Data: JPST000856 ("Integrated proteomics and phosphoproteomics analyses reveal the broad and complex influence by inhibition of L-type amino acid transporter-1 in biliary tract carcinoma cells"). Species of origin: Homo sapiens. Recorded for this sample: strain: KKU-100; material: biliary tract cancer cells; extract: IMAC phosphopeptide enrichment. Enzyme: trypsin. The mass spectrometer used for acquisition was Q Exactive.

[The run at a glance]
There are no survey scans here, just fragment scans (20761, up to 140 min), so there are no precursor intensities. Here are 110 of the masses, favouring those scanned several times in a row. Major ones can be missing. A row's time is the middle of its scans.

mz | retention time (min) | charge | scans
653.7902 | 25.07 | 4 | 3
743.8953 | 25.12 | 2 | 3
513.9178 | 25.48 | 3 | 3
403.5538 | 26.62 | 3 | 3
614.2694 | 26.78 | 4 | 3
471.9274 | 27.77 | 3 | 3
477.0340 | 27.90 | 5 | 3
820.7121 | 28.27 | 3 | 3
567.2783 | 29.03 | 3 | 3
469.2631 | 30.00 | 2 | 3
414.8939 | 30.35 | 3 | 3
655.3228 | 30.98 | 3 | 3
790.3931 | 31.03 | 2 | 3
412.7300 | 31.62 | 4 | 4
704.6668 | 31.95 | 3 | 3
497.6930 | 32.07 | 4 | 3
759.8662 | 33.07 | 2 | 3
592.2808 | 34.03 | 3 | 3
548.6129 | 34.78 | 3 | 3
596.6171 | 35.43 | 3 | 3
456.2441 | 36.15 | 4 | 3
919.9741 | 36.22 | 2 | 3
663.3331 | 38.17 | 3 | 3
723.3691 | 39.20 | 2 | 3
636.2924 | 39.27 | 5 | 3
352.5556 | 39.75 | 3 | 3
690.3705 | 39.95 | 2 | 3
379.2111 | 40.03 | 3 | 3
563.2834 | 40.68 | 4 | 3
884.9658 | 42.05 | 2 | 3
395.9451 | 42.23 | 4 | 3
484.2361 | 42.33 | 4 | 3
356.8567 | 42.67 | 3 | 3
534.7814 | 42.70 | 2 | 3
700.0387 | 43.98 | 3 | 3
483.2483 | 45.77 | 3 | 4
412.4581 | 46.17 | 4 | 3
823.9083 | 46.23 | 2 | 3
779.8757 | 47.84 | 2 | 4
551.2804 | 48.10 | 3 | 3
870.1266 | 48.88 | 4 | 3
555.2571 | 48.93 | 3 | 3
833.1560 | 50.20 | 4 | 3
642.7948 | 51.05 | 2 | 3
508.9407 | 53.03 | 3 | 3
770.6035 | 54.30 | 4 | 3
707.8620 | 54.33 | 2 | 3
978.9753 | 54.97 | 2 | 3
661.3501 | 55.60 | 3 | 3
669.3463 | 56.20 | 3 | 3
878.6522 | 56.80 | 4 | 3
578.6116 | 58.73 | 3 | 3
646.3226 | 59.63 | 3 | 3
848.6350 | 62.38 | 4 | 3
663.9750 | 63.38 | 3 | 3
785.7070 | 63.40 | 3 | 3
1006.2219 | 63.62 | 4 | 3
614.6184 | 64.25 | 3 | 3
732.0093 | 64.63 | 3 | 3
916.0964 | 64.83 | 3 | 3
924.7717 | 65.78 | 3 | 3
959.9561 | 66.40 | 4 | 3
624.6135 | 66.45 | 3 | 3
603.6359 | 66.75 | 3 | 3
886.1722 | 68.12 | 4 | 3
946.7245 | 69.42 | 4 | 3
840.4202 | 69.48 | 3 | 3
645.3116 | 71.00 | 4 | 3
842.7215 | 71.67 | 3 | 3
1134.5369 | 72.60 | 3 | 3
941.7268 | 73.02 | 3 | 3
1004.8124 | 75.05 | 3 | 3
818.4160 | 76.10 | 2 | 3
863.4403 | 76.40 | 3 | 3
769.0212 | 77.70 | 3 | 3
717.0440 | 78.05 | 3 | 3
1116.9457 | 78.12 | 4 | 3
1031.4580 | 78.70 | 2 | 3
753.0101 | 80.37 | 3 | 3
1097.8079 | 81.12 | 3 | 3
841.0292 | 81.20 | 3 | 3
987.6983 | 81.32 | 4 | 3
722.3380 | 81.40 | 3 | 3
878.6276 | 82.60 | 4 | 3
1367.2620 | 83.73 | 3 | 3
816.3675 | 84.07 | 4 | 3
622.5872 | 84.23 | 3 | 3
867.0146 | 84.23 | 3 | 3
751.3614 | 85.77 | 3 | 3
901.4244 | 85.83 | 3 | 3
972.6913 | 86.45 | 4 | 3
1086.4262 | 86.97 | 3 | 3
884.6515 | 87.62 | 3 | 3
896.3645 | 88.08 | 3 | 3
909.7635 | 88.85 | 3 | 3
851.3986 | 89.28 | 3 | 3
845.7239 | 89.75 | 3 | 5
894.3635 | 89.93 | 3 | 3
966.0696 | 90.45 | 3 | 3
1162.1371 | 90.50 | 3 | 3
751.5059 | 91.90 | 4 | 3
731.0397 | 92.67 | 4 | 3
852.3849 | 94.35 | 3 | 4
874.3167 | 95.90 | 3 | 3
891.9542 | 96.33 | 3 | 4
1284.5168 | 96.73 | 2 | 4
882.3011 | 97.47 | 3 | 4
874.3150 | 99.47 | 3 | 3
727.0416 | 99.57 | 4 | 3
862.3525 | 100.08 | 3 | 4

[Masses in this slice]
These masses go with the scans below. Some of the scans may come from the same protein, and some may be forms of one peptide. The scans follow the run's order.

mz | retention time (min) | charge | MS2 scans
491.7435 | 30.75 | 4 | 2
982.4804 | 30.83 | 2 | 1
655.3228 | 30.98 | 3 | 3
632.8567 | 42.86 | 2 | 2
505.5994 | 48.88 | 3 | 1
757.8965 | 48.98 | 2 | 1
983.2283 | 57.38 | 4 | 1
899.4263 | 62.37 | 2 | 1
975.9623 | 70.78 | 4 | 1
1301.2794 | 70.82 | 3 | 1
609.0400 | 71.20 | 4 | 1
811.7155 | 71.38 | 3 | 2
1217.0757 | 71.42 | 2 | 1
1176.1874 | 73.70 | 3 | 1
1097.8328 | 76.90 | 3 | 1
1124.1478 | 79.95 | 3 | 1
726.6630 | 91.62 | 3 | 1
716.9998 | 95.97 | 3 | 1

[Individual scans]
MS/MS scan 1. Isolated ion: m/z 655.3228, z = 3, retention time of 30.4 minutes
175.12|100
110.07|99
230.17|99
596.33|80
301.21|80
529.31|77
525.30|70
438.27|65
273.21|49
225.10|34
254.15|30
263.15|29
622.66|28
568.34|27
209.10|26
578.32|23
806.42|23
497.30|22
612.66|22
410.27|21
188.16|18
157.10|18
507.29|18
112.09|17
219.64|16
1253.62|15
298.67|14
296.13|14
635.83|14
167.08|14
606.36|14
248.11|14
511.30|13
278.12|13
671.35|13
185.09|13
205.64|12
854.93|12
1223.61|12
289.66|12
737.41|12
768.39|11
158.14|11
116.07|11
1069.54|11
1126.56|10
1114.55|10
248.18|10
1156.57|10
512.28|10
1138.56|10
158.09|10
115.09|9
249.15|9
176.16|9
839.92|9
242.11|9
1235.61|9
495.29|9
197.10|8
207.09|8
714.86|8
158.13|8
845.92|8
Candidates:
- (+229.16)-AHSAPS(+79.97)SGTSSRPGSIR	20%
- (+229.16)-AHSAPSSGTSS(+79.97)RPGSIR	20%
- (+229.16)-AHSAPSSGTS(+79.97)SRPGSIR	20%
- (+229.16)-AHSAPSS(+79.97)GTSSRPGSIR	15%
Source protein: Kinesin-like protein KIFC3 (KIFC3, Q9BVG8), if the peptide is right
Fragment matches for the leading candidate: y1 +R 175.12; y5 529.31; b1 +(+229.16)-A 301.21; b2 +H 438.27; b2^2 219.64; b3 +S 525.30; b3^2 263.15; b4 +A 596.33; b4^2 298.67; y1-17 158.09; y5-18 511.30; y5-17 512.28; y13-98^2 635.83; y14-98^2 671.35; y15-98^2 714.86; b3-18 507.29; b3-18^2 254.15; b4-18 578.32; b4-18^2 289.66; a1 273.21; a2 410.27; a3 497.30; a4 568.34; precursor-98^3 622.66; int HS-28 197.10; int HS-18 207.09; int HS 225.10; int PGS 242.11; int HSA-18 278.12; int HSA 296.13; immonium H 110.07; immonium R-17 112.09; cleaved tag 230.17

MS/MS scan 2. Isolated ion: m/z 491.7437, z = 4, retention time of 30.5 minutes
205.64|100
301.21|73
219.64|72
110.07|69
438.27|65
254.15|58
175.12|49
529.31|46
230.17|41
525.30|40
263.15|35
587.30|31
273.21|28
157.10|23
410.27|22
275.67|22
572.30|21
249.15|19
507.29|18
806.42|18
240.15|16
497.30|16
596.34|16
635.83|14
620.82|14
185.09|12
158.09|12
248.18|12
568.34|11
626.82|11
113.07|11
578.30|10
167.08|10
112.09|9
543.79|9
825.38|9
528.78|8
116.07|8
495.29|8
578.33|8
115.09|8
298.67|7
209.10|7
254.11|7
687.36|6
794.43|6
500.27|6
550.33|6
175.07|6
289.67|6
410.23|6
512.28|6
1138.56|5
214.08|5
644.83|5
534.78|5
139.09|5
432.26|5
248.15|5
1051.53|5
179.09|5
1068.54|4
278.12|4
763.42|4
Candidates:
- (+229.16)-AHSAPSSGT(+79.97)SSRPGSIR	30%
- (+229.16)-AHSAPSSGTS(+79.97)SRPGSIR	30%
- (+229.16)-AHSAPSSGTSS(+79.97)RPGSIR	25%
- (+229.16)-AHSAPSS(+79.97)GTSSRPGSIR	10%
Source protein: Kinesin-like protein KIFC3 (KIFC3, Q9BVG8)
Fragment matches for the leading candidate: y1 +R 175.12; y4 +GSI 432.26; y5 +P 529.31; b1 +(+229.16)-A 301.21; b2 +H 438.27; b2^2 219.64; b3 +S 525.30; b3^2 263.15; b4 +A 596.34; b4^2 298.67; y1-17 158.09; y5-17 512.28; y10-98^2 500.27; y11-98^2 543.79; y12-98^2 587.30; y13-98^2 635.83; b3-18 507.29; b3-18^2 254.15; b4-18 578.33; b4-18^2 289.67; a1 273.21; a2 410.27; a3 497.30; a4 568.34; int PS-28 157.10; int PS-18 167.08; int SS 175.07; int PS 185.09; immonium H 110.07; immonium R-17 112.09; cleaved tag 230.17

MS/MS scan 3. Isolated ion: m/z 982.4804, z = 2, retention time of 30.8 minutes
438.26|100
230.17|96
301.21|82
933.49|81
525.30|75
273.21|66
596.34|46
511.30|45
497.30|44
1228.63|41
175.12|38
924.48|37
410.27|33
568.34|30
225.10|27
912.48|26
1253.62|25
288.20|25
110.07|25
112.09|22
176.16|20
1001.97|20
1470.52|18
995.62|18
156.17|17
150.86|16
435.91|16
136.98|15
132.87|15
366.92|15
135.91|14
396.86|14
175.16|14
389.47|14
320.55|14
Candidates:
- (+229.16)-AHSAPSSGTSSRPGS(+79.97)IR	75%
- (+229.16)-AHSAPSSGTSS(+79.97)RPGSIR	10%
Source protein: Kinesin-like protein KIFC3 (KIFC3, Q9BVG8)
Fragment matches for the leading candidate: y1 +R 175.12; y2 +I 288.20; b1 +(+229.16)-A 301.21; b2 +H 438.26; b3 +S 525.30; b4 +A 596.34; b8 924.48; y5-98 511.30; a1 273.21; a2 410.27; a3 497.30; a4 568.34; precursor-98^2 933.49; int HS 225.10; immonium H 110.07; immonium R-17 112.09; cleaved tag 230.17

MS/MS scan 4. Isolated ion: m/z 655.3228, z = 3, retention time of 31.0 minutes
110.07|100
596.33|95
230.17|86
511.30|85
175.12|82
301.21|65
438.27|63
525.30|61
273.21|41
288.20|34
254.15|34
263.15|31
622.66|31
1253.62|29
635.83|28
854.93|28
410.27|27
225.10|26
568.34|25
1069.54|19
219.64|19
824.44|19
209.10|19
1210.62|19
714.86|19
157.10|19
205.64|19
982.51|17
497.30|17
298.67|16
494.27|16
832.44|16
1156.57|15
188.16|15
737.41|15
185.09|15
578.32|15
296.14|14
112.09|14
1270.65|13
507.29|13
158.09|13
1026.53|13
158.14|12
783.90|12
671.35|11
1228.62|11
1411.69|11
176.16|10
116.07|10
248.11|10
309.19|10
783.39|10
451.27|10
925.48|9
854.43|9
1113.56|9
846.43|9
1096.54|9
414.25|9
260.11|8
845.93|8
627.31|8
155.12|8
Candidates:
- (+229.16)-AHSAPSSGTSSRPGS(+79.97)IR	95%
Source protein: Kinesin-like protein KIFC3 (KIFC3, Q9BVG8)
Fragment matches: y1 +R 175.12; y2 +I 288.20; b1 +(+229.16)-A 301.21; b2 +H 438.27; b2^2 219.64; b3 +S 525.30; b3^2 263.15; b4 +A 596.33; b4^2 298.67; y1-17 158.09; y4-98 414.25; y5-98 511.30; y5-18^2 296.14; y13-98 1270.65; y13-98^2 635.83; y14-98^2 671.35; y15-98^2 714.86; y16-98^2 783.39; b3-18 507.29; b3-18^2 254.15; b4-18 578.32; b16-98^2 846.43; a1 273.21; a2 410.27; a3 497.30; a4 568.34; precursor-98^3 622.66; int PS-28 157.10; int PS 185.09; int HS 225.10; immonium H 110.07; immonium R-17 112.09; cleaved tag 230.17; y16-98^2 13C 783.90

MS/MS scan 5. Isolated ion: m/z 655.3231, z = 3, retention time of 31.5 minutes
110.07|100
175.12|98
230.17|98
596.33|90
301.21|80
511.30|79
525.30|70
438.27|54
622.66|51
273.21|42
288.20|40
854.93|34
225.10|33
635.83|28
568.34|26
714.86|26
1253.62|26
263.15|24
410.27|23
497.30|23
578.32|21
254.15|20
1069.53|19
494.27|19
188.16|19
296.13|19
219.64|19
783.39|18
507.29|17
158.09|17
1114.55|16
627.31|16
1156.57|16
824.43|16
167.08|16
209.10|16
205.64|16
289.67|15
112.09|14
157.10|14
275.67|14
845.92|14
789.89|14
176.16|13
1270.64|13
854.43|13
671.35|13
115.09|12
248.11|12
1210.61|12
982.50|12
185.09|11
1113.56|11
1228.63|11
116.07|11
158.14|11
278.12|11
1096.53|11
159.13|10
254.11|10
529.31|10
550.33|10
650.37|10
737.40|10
Candidates:
- (+229.16)-AHSAPSSGTSSRPGS(+79.97)IR	40%
- (+229.16)-AHSAPS(+79.97)SGTSSRPGSIR	15%
- (+229.16)-AHSAPSSGTSS(+79.97)RPGSIR	10%
- (+229.16)-AHSAPSSGTS(+79.97)SRPGSIR	10%
Source protein: Kinesin-like protein KIFC3 (KIFC3, Q9BVG8), if the peptide is right
Fragment matches for the leading candidate: y1 +R 175.12; y2 +I 288.20; b1 +(+229.16)-A 301.21; b2 +H 438.27; b2^2 219.64; b3 +S 525.30; b3^2 263.15; b4 +A 596.33; y1-17 158.09; y5-98 511.30; y5-18^2 296.13; y13-98 1270.64; y13-98^2 635.83; y14-98^2 671.35; y15-98^2 714.86; y16-98^2 783.39; b3-18 507.29; b3-18^2 254.15; b4-18 578.32; b4-18^2 289.67; b15-98^2 789.89; a1 273.21; a2 410.27; a3 497.30; a4 568.34; precursor-98^3 622.66; int PS-28 157.10; int PS-18 167.08; int PS 185.09; int HS 225.10; immonium H 110.07; immonium R-17 112.09; cleaved tag 230.17

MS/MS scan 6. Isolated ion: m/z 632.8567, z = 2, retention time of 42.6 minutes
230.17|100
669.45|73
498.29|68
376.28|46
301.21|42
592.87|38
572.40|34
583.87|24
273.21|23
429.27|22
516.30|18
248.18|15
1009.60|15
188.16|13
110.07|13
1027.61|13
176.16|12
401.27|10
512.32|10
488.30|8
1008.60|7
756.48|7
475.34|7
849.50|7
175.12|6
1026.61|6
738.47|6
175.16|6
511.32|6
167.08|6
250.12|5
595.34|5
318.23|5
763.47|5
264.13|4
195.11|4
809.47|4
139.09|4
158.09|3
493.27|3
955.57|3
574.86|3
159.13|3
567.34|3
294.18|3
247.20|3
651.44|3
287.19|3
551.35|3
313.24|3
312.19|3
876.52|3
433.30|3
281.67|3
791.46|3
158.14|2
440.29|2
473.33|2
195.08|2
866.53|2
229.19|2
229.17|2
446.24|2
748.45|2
Candidates:
- (+229.16)-AQS(+79.97)PPVK(+229.16)	99%
Source protein: Kinesin-like protein KIFC3 (KIFC3, Q9BVG8)
Fragment matches: y1 +K(+229.16) 376.28; y2 +V 475.34; y3 +P 572.40; y4 +P 669.45; b1 +(+229.16)-A 301.21; b2 +Q 429.27; y4-18 651.44; y5-98 738.47; y6-98 866.53; b3-98 498.29; b4-98 595.34; b6-98 791.46; a1 273.21; a2 401.27; precursor-98^2 583.87; int PP 195.11; int PPV 294.18; cleaved tag 230.17

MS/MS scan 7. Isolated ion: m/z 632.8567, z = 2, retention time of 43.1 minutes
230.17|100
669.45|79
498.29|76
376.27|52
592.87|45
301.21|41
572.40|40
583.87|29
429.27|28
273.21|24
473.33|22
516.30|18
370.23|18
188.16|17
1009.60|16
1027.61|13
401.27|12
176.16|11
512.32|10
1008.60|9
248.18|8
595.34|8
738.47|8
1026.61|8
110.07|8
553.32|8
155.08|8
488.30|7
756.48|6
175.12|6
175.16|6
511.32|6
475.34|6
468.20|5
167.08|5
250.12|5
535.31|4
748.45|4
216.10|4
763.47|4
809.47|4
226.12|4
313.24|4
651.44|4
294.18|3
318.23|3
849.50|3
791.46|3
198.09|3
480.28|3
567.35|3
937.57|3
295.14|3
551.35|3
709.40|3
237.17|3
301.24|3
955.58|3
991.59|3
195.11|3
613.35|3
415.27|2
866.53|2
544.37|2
Same precursor as scan 6. The peaks in common include scan 6's b1, b2, y1, y2, y3 and y4.
Candidates:
- (+229.16)-AQS(+79.97)PPVK(+229.16)	99%
Source protein: Kinesin-like protein KIFC3 (KIFC3, Q9BVG8)
Fragment matches: y1 +K(+229.16) 376.27; y2 +V 475.34; y3 +P 572.40; y4 +P 669.45; b1 +(+229.16)-A 301.21; b2 +Q 429.27; y4-18 651.44; y5-98 738.47; y6-98 866.53; b3-98 498.29; b4-98 595.34; b6-98 791.46; a1 273.21; a2 401.27; precursor-98^2 583.87; int PP 195.11; int PPV 294.18; cleaved tag 230.17

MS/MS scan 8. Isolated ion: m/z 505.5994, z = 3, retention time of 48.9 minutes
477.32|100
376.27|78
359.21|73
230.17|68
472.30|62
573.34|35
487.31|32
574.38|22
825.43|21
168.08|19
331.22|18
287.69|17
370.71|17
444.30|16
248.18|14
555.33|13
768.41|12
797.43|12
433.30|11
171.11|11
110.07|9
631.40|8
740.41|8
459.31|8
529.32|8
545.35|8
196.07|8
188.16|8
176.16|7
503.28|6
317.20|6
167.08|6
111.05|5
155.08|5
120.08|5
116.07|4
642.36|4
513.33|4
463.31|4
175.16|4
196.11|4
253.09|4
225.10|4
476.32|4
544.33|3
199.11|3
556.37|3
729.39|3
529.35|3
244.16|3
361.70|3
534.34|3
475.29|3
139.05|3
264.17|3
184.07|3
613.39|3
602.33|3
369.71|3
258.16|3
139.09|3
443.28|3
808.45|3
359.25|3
Candidates:
- (+229.16)-ELTSS(+79.97)GGPTK(+229.16)	60%
- (+229.16)-ELTS(+79.97)SGGPTK(+229.16)	35%
Source protein: Nucleoporin SEH1 (SEH1L, Q96EE3)
Fragment matches for the leading candidate: y1 +K(+229.16) 376.27; y2 +T 477.32; y3 +P 574.38; y3^2 287.69; y4 +G 631.40; b1 +(+229.16)-E 359.21; b2 +L 472.30; b3 +T 573.34; y1-17 359.25; y2-18 459.31; y4-18 613.39; b3-18 555.33; b4-18 642.36; b5-98 729.39; a1 331.22; a2 444.30; a3 545.35; int GP 155.08; int PT-28 171.11; int PT 199.11; cleaved tag 230.17

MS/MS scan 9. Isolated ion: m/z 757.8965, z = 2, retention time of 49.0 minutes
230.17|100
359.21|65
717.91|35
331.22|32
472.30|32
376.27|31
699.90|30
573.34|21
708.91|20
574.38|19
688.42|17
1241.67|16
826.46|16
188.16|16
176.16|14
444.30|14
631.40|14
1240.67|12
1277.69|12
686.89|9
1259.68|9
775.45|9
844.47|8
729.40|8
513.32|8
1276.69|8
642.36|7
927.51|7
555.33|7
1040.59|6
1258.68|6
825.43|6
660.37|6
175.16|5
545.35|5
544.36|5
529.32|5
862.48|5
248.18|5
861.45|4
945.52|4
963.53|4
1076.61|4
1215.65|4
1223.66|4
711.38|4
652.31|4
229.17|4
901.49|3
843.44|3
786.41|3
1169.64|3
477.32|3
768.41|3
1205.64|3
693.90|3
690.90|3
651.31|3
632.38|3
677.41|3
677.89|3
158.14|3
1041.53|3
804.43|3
Candidates:
- (+229.16)-ELTS(+79.97)SGGPTK(+229.16)	45%
- (+229.16)-ELTSS(+79.97)GGPTK(+229.16)	40%
- (+229.16)-ELT(+79.97)SSGGPTK(+229.16)	15%
Source protein: Nucleoporin SEH1 (SEH1L, Q96EE3)
Fragment matches for the leading candidate: y1 +K(+229.16) 376.27; y2 +T 477.32; y3 +P 574.38; y4 +G 631.40; y5 +G 688.42; y6 +S 775.45; b1 +(+229.16)-E 359.21; b2 +L 472.30; b3 +T 573.34; y7-98 844.47; y8-98 945.52; b3-18 555.33; b4-98 642.36; b5-98 729.40; b6-98 786.41; b7-98 843.44; a1 331.22; a2 444.30; a3 545.35; precursor-98^2 708.91; cleaved tag 230.17

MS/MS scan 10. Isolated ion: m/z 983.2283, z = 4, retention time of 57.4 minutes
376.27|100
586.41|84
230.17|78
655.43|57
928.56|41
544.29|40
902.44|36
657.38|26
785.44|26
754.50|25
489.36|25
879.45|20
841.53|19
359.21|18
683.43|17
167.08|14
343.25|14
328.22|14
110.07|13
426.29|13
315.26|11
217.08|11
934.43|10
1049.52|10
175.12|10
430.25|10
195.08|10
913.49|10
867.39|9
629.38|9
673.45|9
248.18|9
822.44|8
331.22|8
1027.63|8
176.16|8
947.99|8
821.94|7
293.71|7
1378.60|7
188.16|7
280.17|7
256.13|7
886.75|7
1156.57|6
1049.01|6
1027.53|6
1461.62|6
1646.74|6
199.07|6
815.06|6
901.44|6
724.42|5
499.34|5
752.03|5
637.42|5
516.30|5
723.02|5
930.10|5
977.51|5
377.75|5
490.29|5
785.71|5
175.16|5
Candidates:
- (+229.16)-EANLQQNEEK(+229.16)NHSDSSTSESEVSSVS(+79.97)PLK(+229.16) selected as M+2	99%
Source protein: Serine/threonine-protein phosphatase 4 regulatory subunit 2 (PPP4R2, Q9NY27)
Fragment matches: y1 +K(+229.16) 376.27; y2 +L 489.36; y3 +P 586.41; y3^2 293.71; b1 +(+229.16)-E 359.21; b2 +A 430.25; b3 +N 544.29; b4 +L 657.38; b5 +Q 785.44; b6 +Q 913.49; b7 +N 1027.53; b10^2 +EEK(+229.16) 821.94; y4-98 655.43; y4-98^2 328.22; y5-98 754.50; y5-98^2 377.75; y6-98 841.53; y7-98 928.56; y8-98 1027.63; a1 331.22; a3 516.30; a4 629.38; int SE-18 199.07; int SE 217.08; immonium H 110.07; cleaved tag 230.17; b10^2 13C 822.44

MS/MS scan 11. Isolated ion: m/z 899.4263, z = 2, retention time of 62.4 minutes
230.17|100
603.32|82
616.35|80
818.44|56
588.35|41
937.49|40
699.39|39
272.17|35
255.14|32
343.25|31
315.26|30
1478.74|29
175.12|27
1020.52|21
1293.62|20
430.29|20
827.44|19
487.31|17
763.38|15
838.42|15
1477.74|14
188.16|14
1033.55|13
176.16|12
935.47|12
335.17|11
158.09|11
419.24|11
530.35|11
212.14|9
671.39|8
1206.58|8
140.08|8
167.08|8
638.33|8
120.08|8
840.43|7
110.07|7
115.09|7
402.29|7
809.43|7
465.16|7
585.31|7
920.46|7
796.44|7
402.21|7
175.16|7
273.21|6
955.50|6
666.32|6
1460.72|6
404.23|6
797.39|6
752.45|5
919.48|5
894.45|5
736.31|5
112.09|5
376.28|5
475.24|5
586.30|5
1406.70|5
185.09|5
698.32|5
Candidates:
- (+229.16)-LSGEM(+15.99)PPAS(+79.97)PSFPR	99%
Source protein: Lethal(3)malignant brain tumor-like protein 3 (L3MBTL3, Q96JM7)
Fragment matches: y1 +R 175.12; y2 +P 272.17; y3 +F 419.24; y5 +PS 603.32; b1 +(+229.16)-L 343.25; b2 +S 430.29; b3 +G 487.31; b4 +E 616.35; b5 +M(+15.99) 763.38; y1-17 158.09; y2-17 255.14; y3-17 402.21; y5-18 585.31; y5-17 586.30; y8-98 840.43; y9-98 937.49; b5-64 699.39; b6-64 796.44; a1 315.26; a2 402.29; a4 588.35; int PS-18 167.08; int PS 185.09; immonium R-17 112.09; immonium F 120.08; cleaved tag 230.17

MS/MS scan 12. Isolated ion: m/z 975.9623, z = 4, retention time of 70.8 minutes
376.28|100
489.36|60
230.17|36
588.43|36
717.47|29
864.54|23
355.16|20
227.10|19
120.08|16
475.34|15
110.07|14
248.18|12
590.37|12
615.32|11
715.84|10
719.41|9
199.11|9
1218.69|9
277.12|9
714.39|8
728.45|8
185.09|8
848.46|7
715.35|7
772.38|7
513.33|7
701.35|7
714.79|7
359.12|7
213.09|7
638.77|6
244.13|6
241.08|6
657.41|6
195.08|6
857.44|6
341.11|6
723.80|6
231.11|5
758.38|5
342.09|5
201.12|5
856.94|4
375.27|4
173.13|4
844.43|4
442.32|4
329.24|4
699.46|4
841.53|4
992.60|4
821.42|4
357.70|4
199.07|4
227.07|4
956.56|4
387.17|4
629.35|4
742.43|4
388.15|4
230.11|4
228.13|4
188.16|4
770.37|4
Candidates:
- (+229.16)-RC(+57.02)S(+79.97)VTSM(+15.99)ESTVSSGTQTTVQDDPEQFEVIK(+229.16)	50%
- (+229.16)-RC(+57.02)SVTSM(+15.99)ESTVSSGTQTT(+79.97)VQDDPEQFEVIK(+229.16)	5%
- (+229.16)-RC(+57.02)SVTS(+79.97)M(+15.99)ESTVSSGTQTTVQDDPEQFEVIK(+229.16)	5%
- (+229.16)-RC(+57.02)SVTSM(+15.99)ESTVSSGTQT(+79.97)TVQDDPEQFEVIK(+229.16)	5%
Source protein: Brefeldin A-inhibited guanine nucleotide-exchange protein 2 (ARFGEF2, Q9Y6D5), if the peptide is right
Fragment matches for the leading candidate: y1 +K(+229.16) 376.28; y2 +I 489.36; y3 +V 588.43; y4 +E 717.47; y5 +F 864.54; y6 +Q 992.60; y8 +PE 1218.69; b8^2 638.77; y4-18 699.46; b3-98 615.32; b4-98 714.39; b4-98^2 357.70; b10-18^2 723.80; int VT-28 173.13; int DP-28 185.09; int PE-28 199.11; int VT 201.12; int DP 213.09; int PE 227.10; int VQ 228.13; int TQ 230.11; int FE 277.12; int PEQ 355.16; int QDD 359.12; immonium F 120.08; cleaved tag 230.17

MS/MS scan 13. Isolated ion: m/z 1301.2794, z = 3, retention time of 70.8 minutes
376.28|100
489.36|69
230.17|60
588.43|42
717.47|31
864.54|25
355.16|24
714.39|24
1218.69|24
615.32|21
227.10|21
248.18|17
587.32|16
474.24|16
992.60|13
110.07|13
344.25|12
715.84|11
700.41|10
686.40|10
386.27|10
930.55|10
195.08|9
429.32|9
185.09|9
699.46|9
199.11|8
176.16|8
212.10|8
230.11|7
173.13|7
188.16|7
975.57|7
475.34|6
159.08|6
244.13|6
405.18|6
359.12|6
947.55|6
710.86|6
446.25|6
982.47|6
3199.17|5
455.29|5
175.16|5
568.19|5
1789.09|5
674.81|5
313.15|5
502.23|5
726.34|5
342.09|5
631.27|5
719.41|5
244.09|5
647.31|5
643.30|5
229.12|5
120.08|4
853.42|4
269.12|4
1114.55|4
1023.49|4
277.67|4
Candidates:
- (+229.16)-RC(+57.02)SVTSM(+15.99)ESTVSSGTQTT(+79.97)VQDDPEQFEVIK(+229.16) selected as M+1	15%
- (+229.16)-RC(+57.02)SVTSM(+15.99)ESTVSSGTQT(+79.97)TVQDDPEQFEVIK(+229.16) selected as M+1	15%
- (+229.16)-RC(+57.02)SVTSM(+15.99)ESTVSS(+79.97)GTQTTVQDDPEQFEVIK(+229.16) selected as M+1	10%
- (+229.16)-RC(+57.02)S(+79.97)VTSM(+15.99)ESTVSSGTQTTVQDDPEQFEVIK(+229.16) selected as M+1	10%
Source protein: Brefeldin A-inhibited guanine nucleotide-exchange protein 2 (ARFGEF2, Q9Y6D5), if the peptide is right
Fragment matches for the leading candidate: y1 +K(+229.16) 376.28; y2 +I 489.36; y3 +V 588.43; y4 +E 717.47; y5 +F 864.54; y6 +Q 992.60; y8 +PE 1218.69; b1 +(+229.16)-R 386.27; y4-18 699.46; y6-17 975.57; b3-18 615.32; b4-18 714.39; int GT 159.08; int PE-28 199.11; int TQ-18 212.10; int PE 227.10; int EV 229.12; int TQ 230.11; int QD 244.09; int PEQ 355.16; int QDD 359.12; int EQF 405.18; int PEQF 502.23; int PEQFE 631.27; immonium F 120.08; cleaved tag 230.17

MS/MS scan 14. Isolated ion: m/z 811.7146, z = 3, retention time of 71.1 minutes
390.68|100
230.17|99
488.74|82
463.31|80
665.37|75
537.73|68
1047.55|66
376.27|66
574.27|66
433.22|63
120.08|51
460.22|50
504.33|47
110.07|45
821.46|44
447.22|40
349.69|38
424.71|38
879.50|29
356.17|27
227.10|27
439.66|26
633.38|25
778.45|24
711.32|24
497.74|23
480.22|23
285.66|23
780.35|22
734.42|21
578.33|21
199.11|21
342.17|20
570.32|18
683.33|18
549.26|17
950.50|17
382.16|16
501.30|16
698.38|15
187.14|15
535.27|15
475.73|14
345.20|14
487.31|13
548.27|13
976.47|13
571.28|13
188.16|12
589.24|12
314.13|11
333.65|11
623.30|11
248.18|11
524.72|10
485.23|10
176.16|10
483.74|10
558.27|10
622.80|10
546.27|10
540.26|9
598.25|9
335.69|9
Candidates:
- (+229.16)-DDNHS(+79.97)LTFFPESTEQK(+229.16)	99%
Source protein: Centrosomal protein of 97 kDa (CEP97, Q8IW35)
Fragment matches: y1 +K(+229.16) 376.27; y2 +Q 504.33; y3 +E 633.38; y4 +T 734.42; y5 +S 821.46; y6 +E 950.50; y7 +P 1047.55; b1 +(+229.16)-D 345.20; b2 +D 460.22; b3 +N 574.27; b4 +H 711.32; b4^2 356.17; b5^2 +S(+79.97) 439.66; y2-17 487.31; b5-98 780.35; b5-98^2 390.68; b6-98^2 447.22; b7-98^2 497.74; b7-18^2 537.73; b8-98^2 571.28; a3 546.27; a4 683.33; int PE-28 199.11; int PE 227.10; int PES 314.13; immonium H 110.07; immonium F 120.08; cleaved tag 230.17

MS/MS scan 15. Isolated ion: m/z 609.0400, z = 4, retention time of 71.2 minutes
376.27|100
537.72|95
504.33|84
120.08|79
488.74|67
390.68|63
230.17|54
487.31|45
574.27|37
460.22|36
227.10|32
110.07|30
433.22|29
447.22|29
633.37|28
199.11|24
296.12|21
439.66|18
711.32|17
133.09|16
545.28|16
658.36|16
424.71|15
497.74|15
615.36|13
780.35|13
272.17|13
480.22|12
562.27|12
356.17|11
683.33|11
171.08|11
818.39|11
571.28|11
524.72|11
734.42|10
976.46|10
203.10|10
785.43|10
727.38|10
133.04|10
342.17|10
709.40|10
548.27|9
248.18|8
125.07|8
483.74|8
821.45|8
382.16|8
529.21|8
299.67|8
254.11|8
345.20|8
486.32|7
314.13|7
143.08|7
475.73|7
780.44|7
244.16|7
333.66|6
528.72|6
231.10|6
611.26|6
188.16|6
The same neutral mass as scan 14, at another charge and at about the same time. Shared peaks include that scan's b4, b4^2, b5^2, y1, y2, y3, y4 and y5.
Candidates:
- (+229.16)-DDNHS(+79.97)LTFFPESTEQK(+229.16)	99%
Source protein: Centrosomal protein of 97 kDa (CEP97, Q8IW35)
Fragment matches: y1 +K(+229.16) 376.27; y2 +Q 504.33; y3 +E 633.37; y4 +T 734.42; y5 +S 821.45; b1 +(+229.16)-D 345.20; b2 +D 460.22; b3 +N 574.27; b4 +H 711.32; b4^2 356.17; b5^2 +S(+79.97) 439.66; y2-18 486.32; y2-17 487.31; y2-17^2 244.16; y3-18 615.36; b5-98 780.35; b5-98^2 390.68; b6-98^2 447.22; b7-98^2 497.74; b7-18^2 537.72; b8-98^2 571.28; b8-18^2 611.26; a4 683.33; int PE-28 199.11; int TE-28 203.10; int PE 227.10; int TE 231.10; int PES-18 296.12; int PES 314.13; immonium H 110.07; immonium F 120.08; cleaved tag 230.17

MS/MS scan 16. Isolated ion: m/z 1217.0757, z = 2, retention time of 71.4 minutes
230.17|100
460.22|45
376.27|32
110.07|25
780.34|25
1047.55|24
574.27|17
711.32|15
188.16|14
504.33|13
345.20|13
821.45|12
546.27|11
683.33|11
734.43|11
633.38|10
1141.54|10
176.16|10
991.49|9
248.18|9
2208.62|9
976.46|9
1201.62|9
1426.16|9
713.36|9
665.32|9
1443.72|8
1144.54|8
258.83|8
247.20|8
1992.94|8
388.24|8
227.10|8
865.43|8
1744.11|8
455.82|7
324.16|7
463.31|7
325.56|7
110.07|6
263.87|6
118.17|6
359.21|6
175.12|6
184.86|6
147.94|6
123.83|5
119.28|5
The same neutral mass as scan 15, in a different charge state and at about the same time. Recurring here: that scan's b2, b3, b4, y1, y2, y3, y4 and y5.
Candidates:
- (+229.16)-DDNHS(+79.97)LTFFPESTEQK(+229.16)	75%
- (+229.16)-DDNHSLT(+79.97)FFPESTEQK(+229.16)	20%
Source protein: Centrosomal protein of 97 kDa (CEP97, Q8IW35)
Fragment matches for the leading candidate: y1 +K(+229.16) 376.27; y2 +Q 504.33; y3 +E 633.38; y4 +T 734.43; y5 +S 821.45; y7 +PE 1047.55; b1 +(+229.16)-D 345.20; b2 +D 460.22; b3 +N 574.27; b4 +H 711.32; y10-17^2 713.36; b5-98 780.34; b8-98 1141.54; a3 546.27; a4 683.33; int PE 227.10; immonium H 110.07; cleaved tag 230.17

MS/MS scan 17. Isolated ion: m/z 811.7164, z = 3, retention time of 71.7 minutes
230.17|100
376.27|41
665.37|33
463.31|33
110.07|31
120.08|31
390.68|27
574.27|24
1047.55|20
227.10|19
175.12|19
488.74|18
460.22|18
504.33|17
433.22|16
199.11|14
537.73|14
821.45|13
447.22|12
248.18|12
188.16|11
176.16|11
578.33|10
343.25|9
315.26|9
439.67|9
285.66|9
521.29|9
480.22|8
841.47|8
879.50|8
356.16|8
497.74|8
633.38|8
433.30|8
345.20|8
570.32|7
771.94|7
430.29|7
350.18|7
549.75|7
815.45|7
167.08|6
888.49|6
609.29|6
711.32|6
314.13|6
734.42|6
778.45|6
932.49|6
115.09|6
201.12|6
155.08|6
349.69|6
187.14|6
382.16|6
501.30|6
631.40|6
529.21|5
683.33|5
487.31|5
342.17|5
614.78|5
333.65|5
Same neutral mass as scan 15, at another charge and at about the same time. Recurring here: that scan's b4, b4^2, b5^2, y1, y2, y3, y4 and y5.
Candidates:
- (+229.16)-DDNHS(+79.97)LTFFPESTEQK(+229.16)	99%
Source protein: Centrosomal protein of 97 kDa (CEP97, Q8IW35)
Fragment matches: y1 +K(+229.16) 376.27; y2 +Q 504.33; y3 +E 633.38; y4 +T 734.42; y5 +S 821.45; y7 +PE 1047.55; b1 +(+229.16)-D 345.20; b2 +D 460.22; b3 +N 574.27; b4 +H 711.32; b4^2 356.16; b5^2 +S(+79.97) 439.67; y2-17 487.31; y6-18 932.49; b5-98^2 390.68; b6-98^2 447.22; b7-98^2 497.74; b7-18^2 537.73; a4 683.33; int PES 314.13; immonium H 110.07; immonium F 120.08; cleaved tag 230.17

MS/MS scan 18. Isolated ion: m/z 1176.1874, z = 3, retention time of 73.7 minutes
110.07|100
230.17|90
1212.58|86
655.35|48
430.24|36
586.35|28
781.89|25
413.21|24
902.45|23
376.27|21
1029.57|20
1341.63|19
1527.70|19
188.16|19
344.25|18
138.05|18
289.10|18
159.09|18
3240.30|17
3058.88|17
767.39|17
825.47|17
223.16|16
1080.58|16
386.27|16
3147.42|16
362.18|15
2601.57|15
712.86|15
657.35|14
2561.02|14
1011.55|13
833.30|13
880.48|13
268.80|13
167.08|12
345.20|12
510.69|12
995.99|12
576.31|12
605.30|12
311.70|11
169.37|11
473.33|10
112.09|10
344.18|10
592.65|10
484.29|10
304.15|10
Candidates:
- (+229.16)-RAELGSWS(+79.97)S(+79.97)QEHLEWEPAC(+57.02)QTPQPSAR	65%
- (+229.16)-RAELGS(+79.97)WSS(+79.97)QEHLEWEPAC(+57.02)QTPQPSAR	10%
- (+229.16)-RAELGS(+79.97)WS(+79.97)SQEHLEWEPAC(+57.02)QTPQPSAR	10%
Source protein: Kinesin-like protein KIFC3 (KIFC3, Q9BVG8)
Fragment matches for the leading candidate: y4 430.24; y6 +PQ 655.35; y11 1212.58; y12 +E 1341.63; y13 +W 1527.70; b1 +(+229.16)-R 386.27; b3 +AE 586.35; b7 1029.57; y4-17 413.21; b6-18 825.47; b7-18 1011.55; int C(+57.02)Q 289.10; immonium H 110.07; immonium R-17 112.09; immonium W 159.09; cleaved tag 230.17

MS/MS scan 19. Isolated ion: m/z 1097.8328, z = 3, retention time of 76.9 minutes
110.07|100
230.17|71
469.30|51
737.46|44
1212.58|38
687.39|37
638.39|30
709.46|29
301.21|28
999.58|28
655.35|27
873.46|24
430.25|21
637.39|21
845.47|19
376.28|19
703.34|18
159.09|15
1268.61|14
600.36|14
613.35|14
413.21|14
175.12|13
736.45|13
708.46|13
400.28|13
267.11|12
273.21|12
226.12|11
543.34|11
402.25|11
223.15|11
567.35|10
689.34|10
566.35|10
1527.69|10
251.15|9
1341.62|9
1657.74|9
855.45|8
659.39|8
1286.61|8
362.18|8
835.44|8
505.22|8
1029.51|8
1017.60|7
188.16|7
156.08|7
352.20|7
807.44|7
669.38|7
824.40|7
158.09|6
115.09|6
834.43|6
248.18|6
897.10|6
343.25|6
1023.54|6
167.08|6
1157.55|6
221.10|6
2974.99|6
Candidates:
- (+229.16)-AELGSWSS(+79.97)QEHLEWEPAC(+57.02)QTPQPSAR selected as M+1	55%
- (+229.16)-AELGSWS(+79.97)SQEHLEWEPAC(+57.02)QTPQPSAR selected as M+1	40%
Source protein: Kinesin-like protein KIFC3 (KIFC3, Q9BVG8)
Fragment matches for the leading candidate: y1 +R 175.12; y6 655.35; y11 1212.58; y12 +E 1341.62; y13 +W 1527.69; b1 +(+229.16)-A 301.21; b2 +E 430.25; b3 +L 543.34; b4 +G 600.36; b5 +S 687.39; b6 +W 873.46; y1-17 158.09; y4-17 413.21; b5-18 669.38; b6-18 855.45; b10-98 1286.61; a1 273.21; a2 402.25; a5 659.39; a6 845.47; int HL-28 223.15; int PQ 226.12; int HL 251.15; int EH 267.11; immonium H 110.07; immonium W 159.09; cleaved tag 230.17

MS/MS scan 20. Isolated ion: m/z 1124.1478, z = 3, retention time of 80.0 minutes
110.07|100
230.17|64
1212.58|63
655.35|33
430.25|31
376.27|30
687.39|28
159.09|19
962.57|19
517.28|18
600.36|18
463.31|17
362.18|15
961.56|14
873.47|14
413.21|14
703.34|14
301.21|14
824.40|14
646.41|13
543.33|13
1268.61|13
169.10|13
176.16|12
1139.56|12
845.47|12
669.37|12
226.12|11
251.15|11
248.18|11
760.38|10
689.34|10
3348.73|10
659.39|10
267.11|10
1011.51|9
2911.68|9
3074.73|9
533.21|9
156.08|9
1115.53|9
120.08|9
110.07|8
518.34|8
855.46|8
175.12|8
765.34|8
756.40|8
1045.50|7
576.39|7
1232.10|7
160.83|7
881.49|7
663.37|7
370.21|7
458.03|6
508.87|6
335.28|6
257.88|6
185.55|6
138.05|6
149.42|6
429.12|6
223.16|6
Candidates:
- (+229.16)-AELGSWS(+79.97)S(+79.97)QEHLEWEPAC(+57.02)QTPQPSAR	90%
Source protein: Kinesin-like protein KIFC3 (KIFC3, Q9BVG8)
Fragment matches: y1 +R 175.12; y6 655.35; y7 +T 756.40; y10 +AC(+57.02)Q 1115.53; y11 +P 1212.58; b1 +(+229.16)-A 301.21; b2 +E 430.25; b3 +L 543.33; b4 +G 600.36; b5 +S 687.39; b6 +W 873.47; y4-17 413.21; b5-18 669.37; b6-18 855.46; a5 659.39; a6 845.47; int PA 169.10; int HL-28 223.16; int PQ 226.12; int HL 251.15; int EH 267.11; immonium H 110.07; immonium W 159.09; cleaved tag 230.17

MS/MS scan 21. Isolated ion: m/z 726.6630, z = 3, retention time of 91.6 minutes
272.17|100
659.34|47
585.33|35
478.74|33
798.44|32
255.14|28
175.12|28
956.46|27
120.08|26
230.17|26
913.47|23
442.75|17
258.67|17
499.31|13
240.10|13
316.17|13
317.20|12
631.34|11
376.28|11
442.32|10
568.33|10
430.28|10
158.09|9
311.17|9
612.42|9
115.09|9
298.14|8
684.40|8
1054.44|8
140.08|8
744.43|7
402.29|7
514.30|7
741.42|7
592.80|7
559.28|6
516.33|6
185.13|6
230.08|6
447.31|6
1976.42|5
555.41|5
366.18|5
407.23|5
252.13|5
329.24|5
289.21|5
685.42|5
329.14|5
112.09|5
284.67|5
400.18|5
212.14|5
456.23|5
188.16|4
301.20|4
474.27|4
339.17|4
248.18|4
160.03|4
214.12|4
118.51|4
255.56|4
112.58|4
Candidates:
- (+229.16)-SLS(+79.97)C(+57.02)LS(+79.97)DLDGGVALEPR	99%
Source protein: Protein phosphatase 1 regulatory subunit 3D (PPP1R3D, O95685)
Fragment matches: y1 +R 175.12; y2 +P 272.17; y4 +LE 514.30; y5 +A 585.33; y6 +V 684.40; y7 +G 741.42; y8 +G 798.44; y9 +D 913.47; b1 +(+229.16)-S 317.20; b2 +L 430.28; y1-17 158.09; y2-17 255.14; b3-98 499.31; b4-98 659.34; b7-98 1054.44; a1 289.21; a2 402.29; int AL 185.13; int GGV 214.12; int DGG 230.08; int DGGV 329.14; immonium R-17 112.09; cleaved tag 230.17

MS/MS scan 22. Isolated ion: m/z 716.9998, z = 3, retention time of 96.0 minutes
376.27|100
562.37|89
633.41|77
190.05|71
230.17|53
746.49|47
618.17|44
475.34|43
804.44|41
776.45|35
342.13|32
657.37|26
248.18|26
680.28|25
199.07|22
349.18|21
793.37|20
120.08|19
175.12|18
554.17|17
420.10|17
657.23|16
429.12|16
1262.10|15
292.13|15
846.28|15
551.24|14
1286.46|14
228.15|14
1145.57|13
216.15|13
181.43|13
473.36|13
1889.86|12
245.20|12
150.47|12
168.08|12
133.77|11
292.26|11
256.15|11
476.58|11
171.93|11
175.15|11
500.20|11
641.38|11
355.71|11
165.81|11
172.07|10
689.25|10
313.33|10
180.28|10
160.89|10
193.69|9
Candidates:
- (+42.01)-M(+15.99)DDS(+79.97)EVESTASILASVK(+229.16)	80%
- (+42.01)-M(+15.99)DDSEVESTAS(+79.97)ILASVK(+229.16)	5%
- (+42.01)-M(+15.99)DDSEVEST(+79.97)ASILASVK(+229.16)	5%
- (+42.01)-M(+15.99)DDSEVES(+79.97)TASILASVK(+229.16)	5%
Source protein: Catenin delta-1 (CTNND1, O60716)
Fragment matches for the leading candidate: y1 +K(+229.16) 376.27; y2 +V 475.34; y3 +S 562.37; y4 +A 633.41; y5 +L 746.49; b1 +(+42.01)-M(+15.99) 190.05; b3 +DD 420.10; b5-98 618.17; b7-98 846.28; cleaved tag 230.17

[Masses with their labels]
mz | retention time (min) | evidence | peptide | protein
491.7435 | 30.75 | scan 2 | (+229.16)-AHSAPSSGT(+79.97)SSRPGSIR (site uncertain) | KIFC3
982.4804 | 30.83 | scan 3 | (+229.16)-AHSAPSSGTSSRPGS(+79.97)IR (site uncertain) | KIFC3
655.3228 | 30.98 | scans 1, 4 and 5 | (+229.16)-AHSAPSSGTSSRPGS(+79.97)IR | KIFC3
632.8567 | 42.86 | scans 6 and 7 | (+229.16)-AQS(+79.97)PPVK(+229.16) | KIFC3
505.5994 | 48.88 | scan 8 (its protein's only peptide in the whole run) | (+229.16)-ELTSS(+79.97)GGPTK(+229.16) (site uncertain) | SEH1L (rests on one peptide)
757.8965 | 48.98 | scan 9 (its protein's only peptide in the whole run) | (+229.16)-ELTS(+79.97)SGGPTK(+229.16) (site uncertain) | SEH1L (rests on one peptide)
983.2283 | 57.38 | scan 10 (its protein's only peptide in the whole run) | (+229.16)-EANLQQNEEK(+229.16)NHSDSSTSESEVSSVS(+79.97)PLK(+229.16) selected as M+2 | PPP4R2 (rests on one peptide)
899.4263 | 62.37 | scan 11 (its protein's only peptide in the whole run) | (+229.16)-LSGEM(+15.99)PPAS(+79.97)PSFPR | L3MBTL3 (rests on one peptide)
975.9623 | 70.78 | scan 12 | (+229.16)-RC(+57.02)S(+79.97)VTSM(+15.99)ESTVSSGTQTTVQDDPEQFEVIK(+229.16) (uncertain) | ARFGEF2, if the peptide is right
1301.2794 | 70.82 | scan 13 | (+229.16)-RC(+57.02)SVTSM(+15.99)ESTVSSGTQTT(+79.97)VQDDPEQFEVIK(+229.16) selected as M+1 (only a guess) | ARFGEF2, if the peptide is right
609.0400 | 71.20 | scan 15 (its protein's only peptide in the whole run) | (+229.16)-DDNHS(+79.97)LTFFPESTEQK(+229.16) | CEP97 (rests on one peptide)
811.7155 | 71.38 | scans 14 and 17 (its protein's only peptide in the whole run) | (+229.16)-DDNHS(+79.97)LTFFPESTEQK(+229.16) | CEP97 (rests on one peptide)
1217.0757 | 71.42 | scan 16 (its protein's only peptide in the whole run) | (+229.16)-DDNHS(+79.97)LTFFPESTEQK(+229.16) (site uncertain) | CEP97 (rests on one peptide)
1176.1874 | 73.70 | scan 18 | (+229.16)-RAELGSWS(+79.97)S(+79.97)QEHLEWEPAC(+57.02)QTPQPSAR (site uncertain) | KIFC3
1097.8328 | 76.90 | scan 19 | (+229.16)-AELGSWSS(+79.97)QEHLEWEPAC(+57.02)QTPQPSAR selected as M+1 (site uncertain) | KIFC3
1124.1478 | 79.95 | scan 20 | (+229.16)-AELGSWS(+79.97)S(+79.97)QEHLEWEPAC(+57.02)QTPQPSAR | KIFC3
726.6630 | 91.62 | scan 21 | (+229.16)-SLS(+79.97)C(+57.02)LS(+79.97)DLDGGVALEPR | PPP1R3D
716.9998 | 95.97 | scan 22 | (+42.01)-M(+15.99)DDS(+79.97)EVESTASILASVK(+229.16) (site uncertain) | CTNND1

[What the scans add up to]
- Scans 2, 3, 4, 6, 7, 18, 19 and 20: 4 peptides of Kinesin-like protein KIFC3 (KIFC3, Q9BVG8). These scans cover residues 249-255 and 776-819 of its 833 residues. Scans 1 and 5 may belong here too.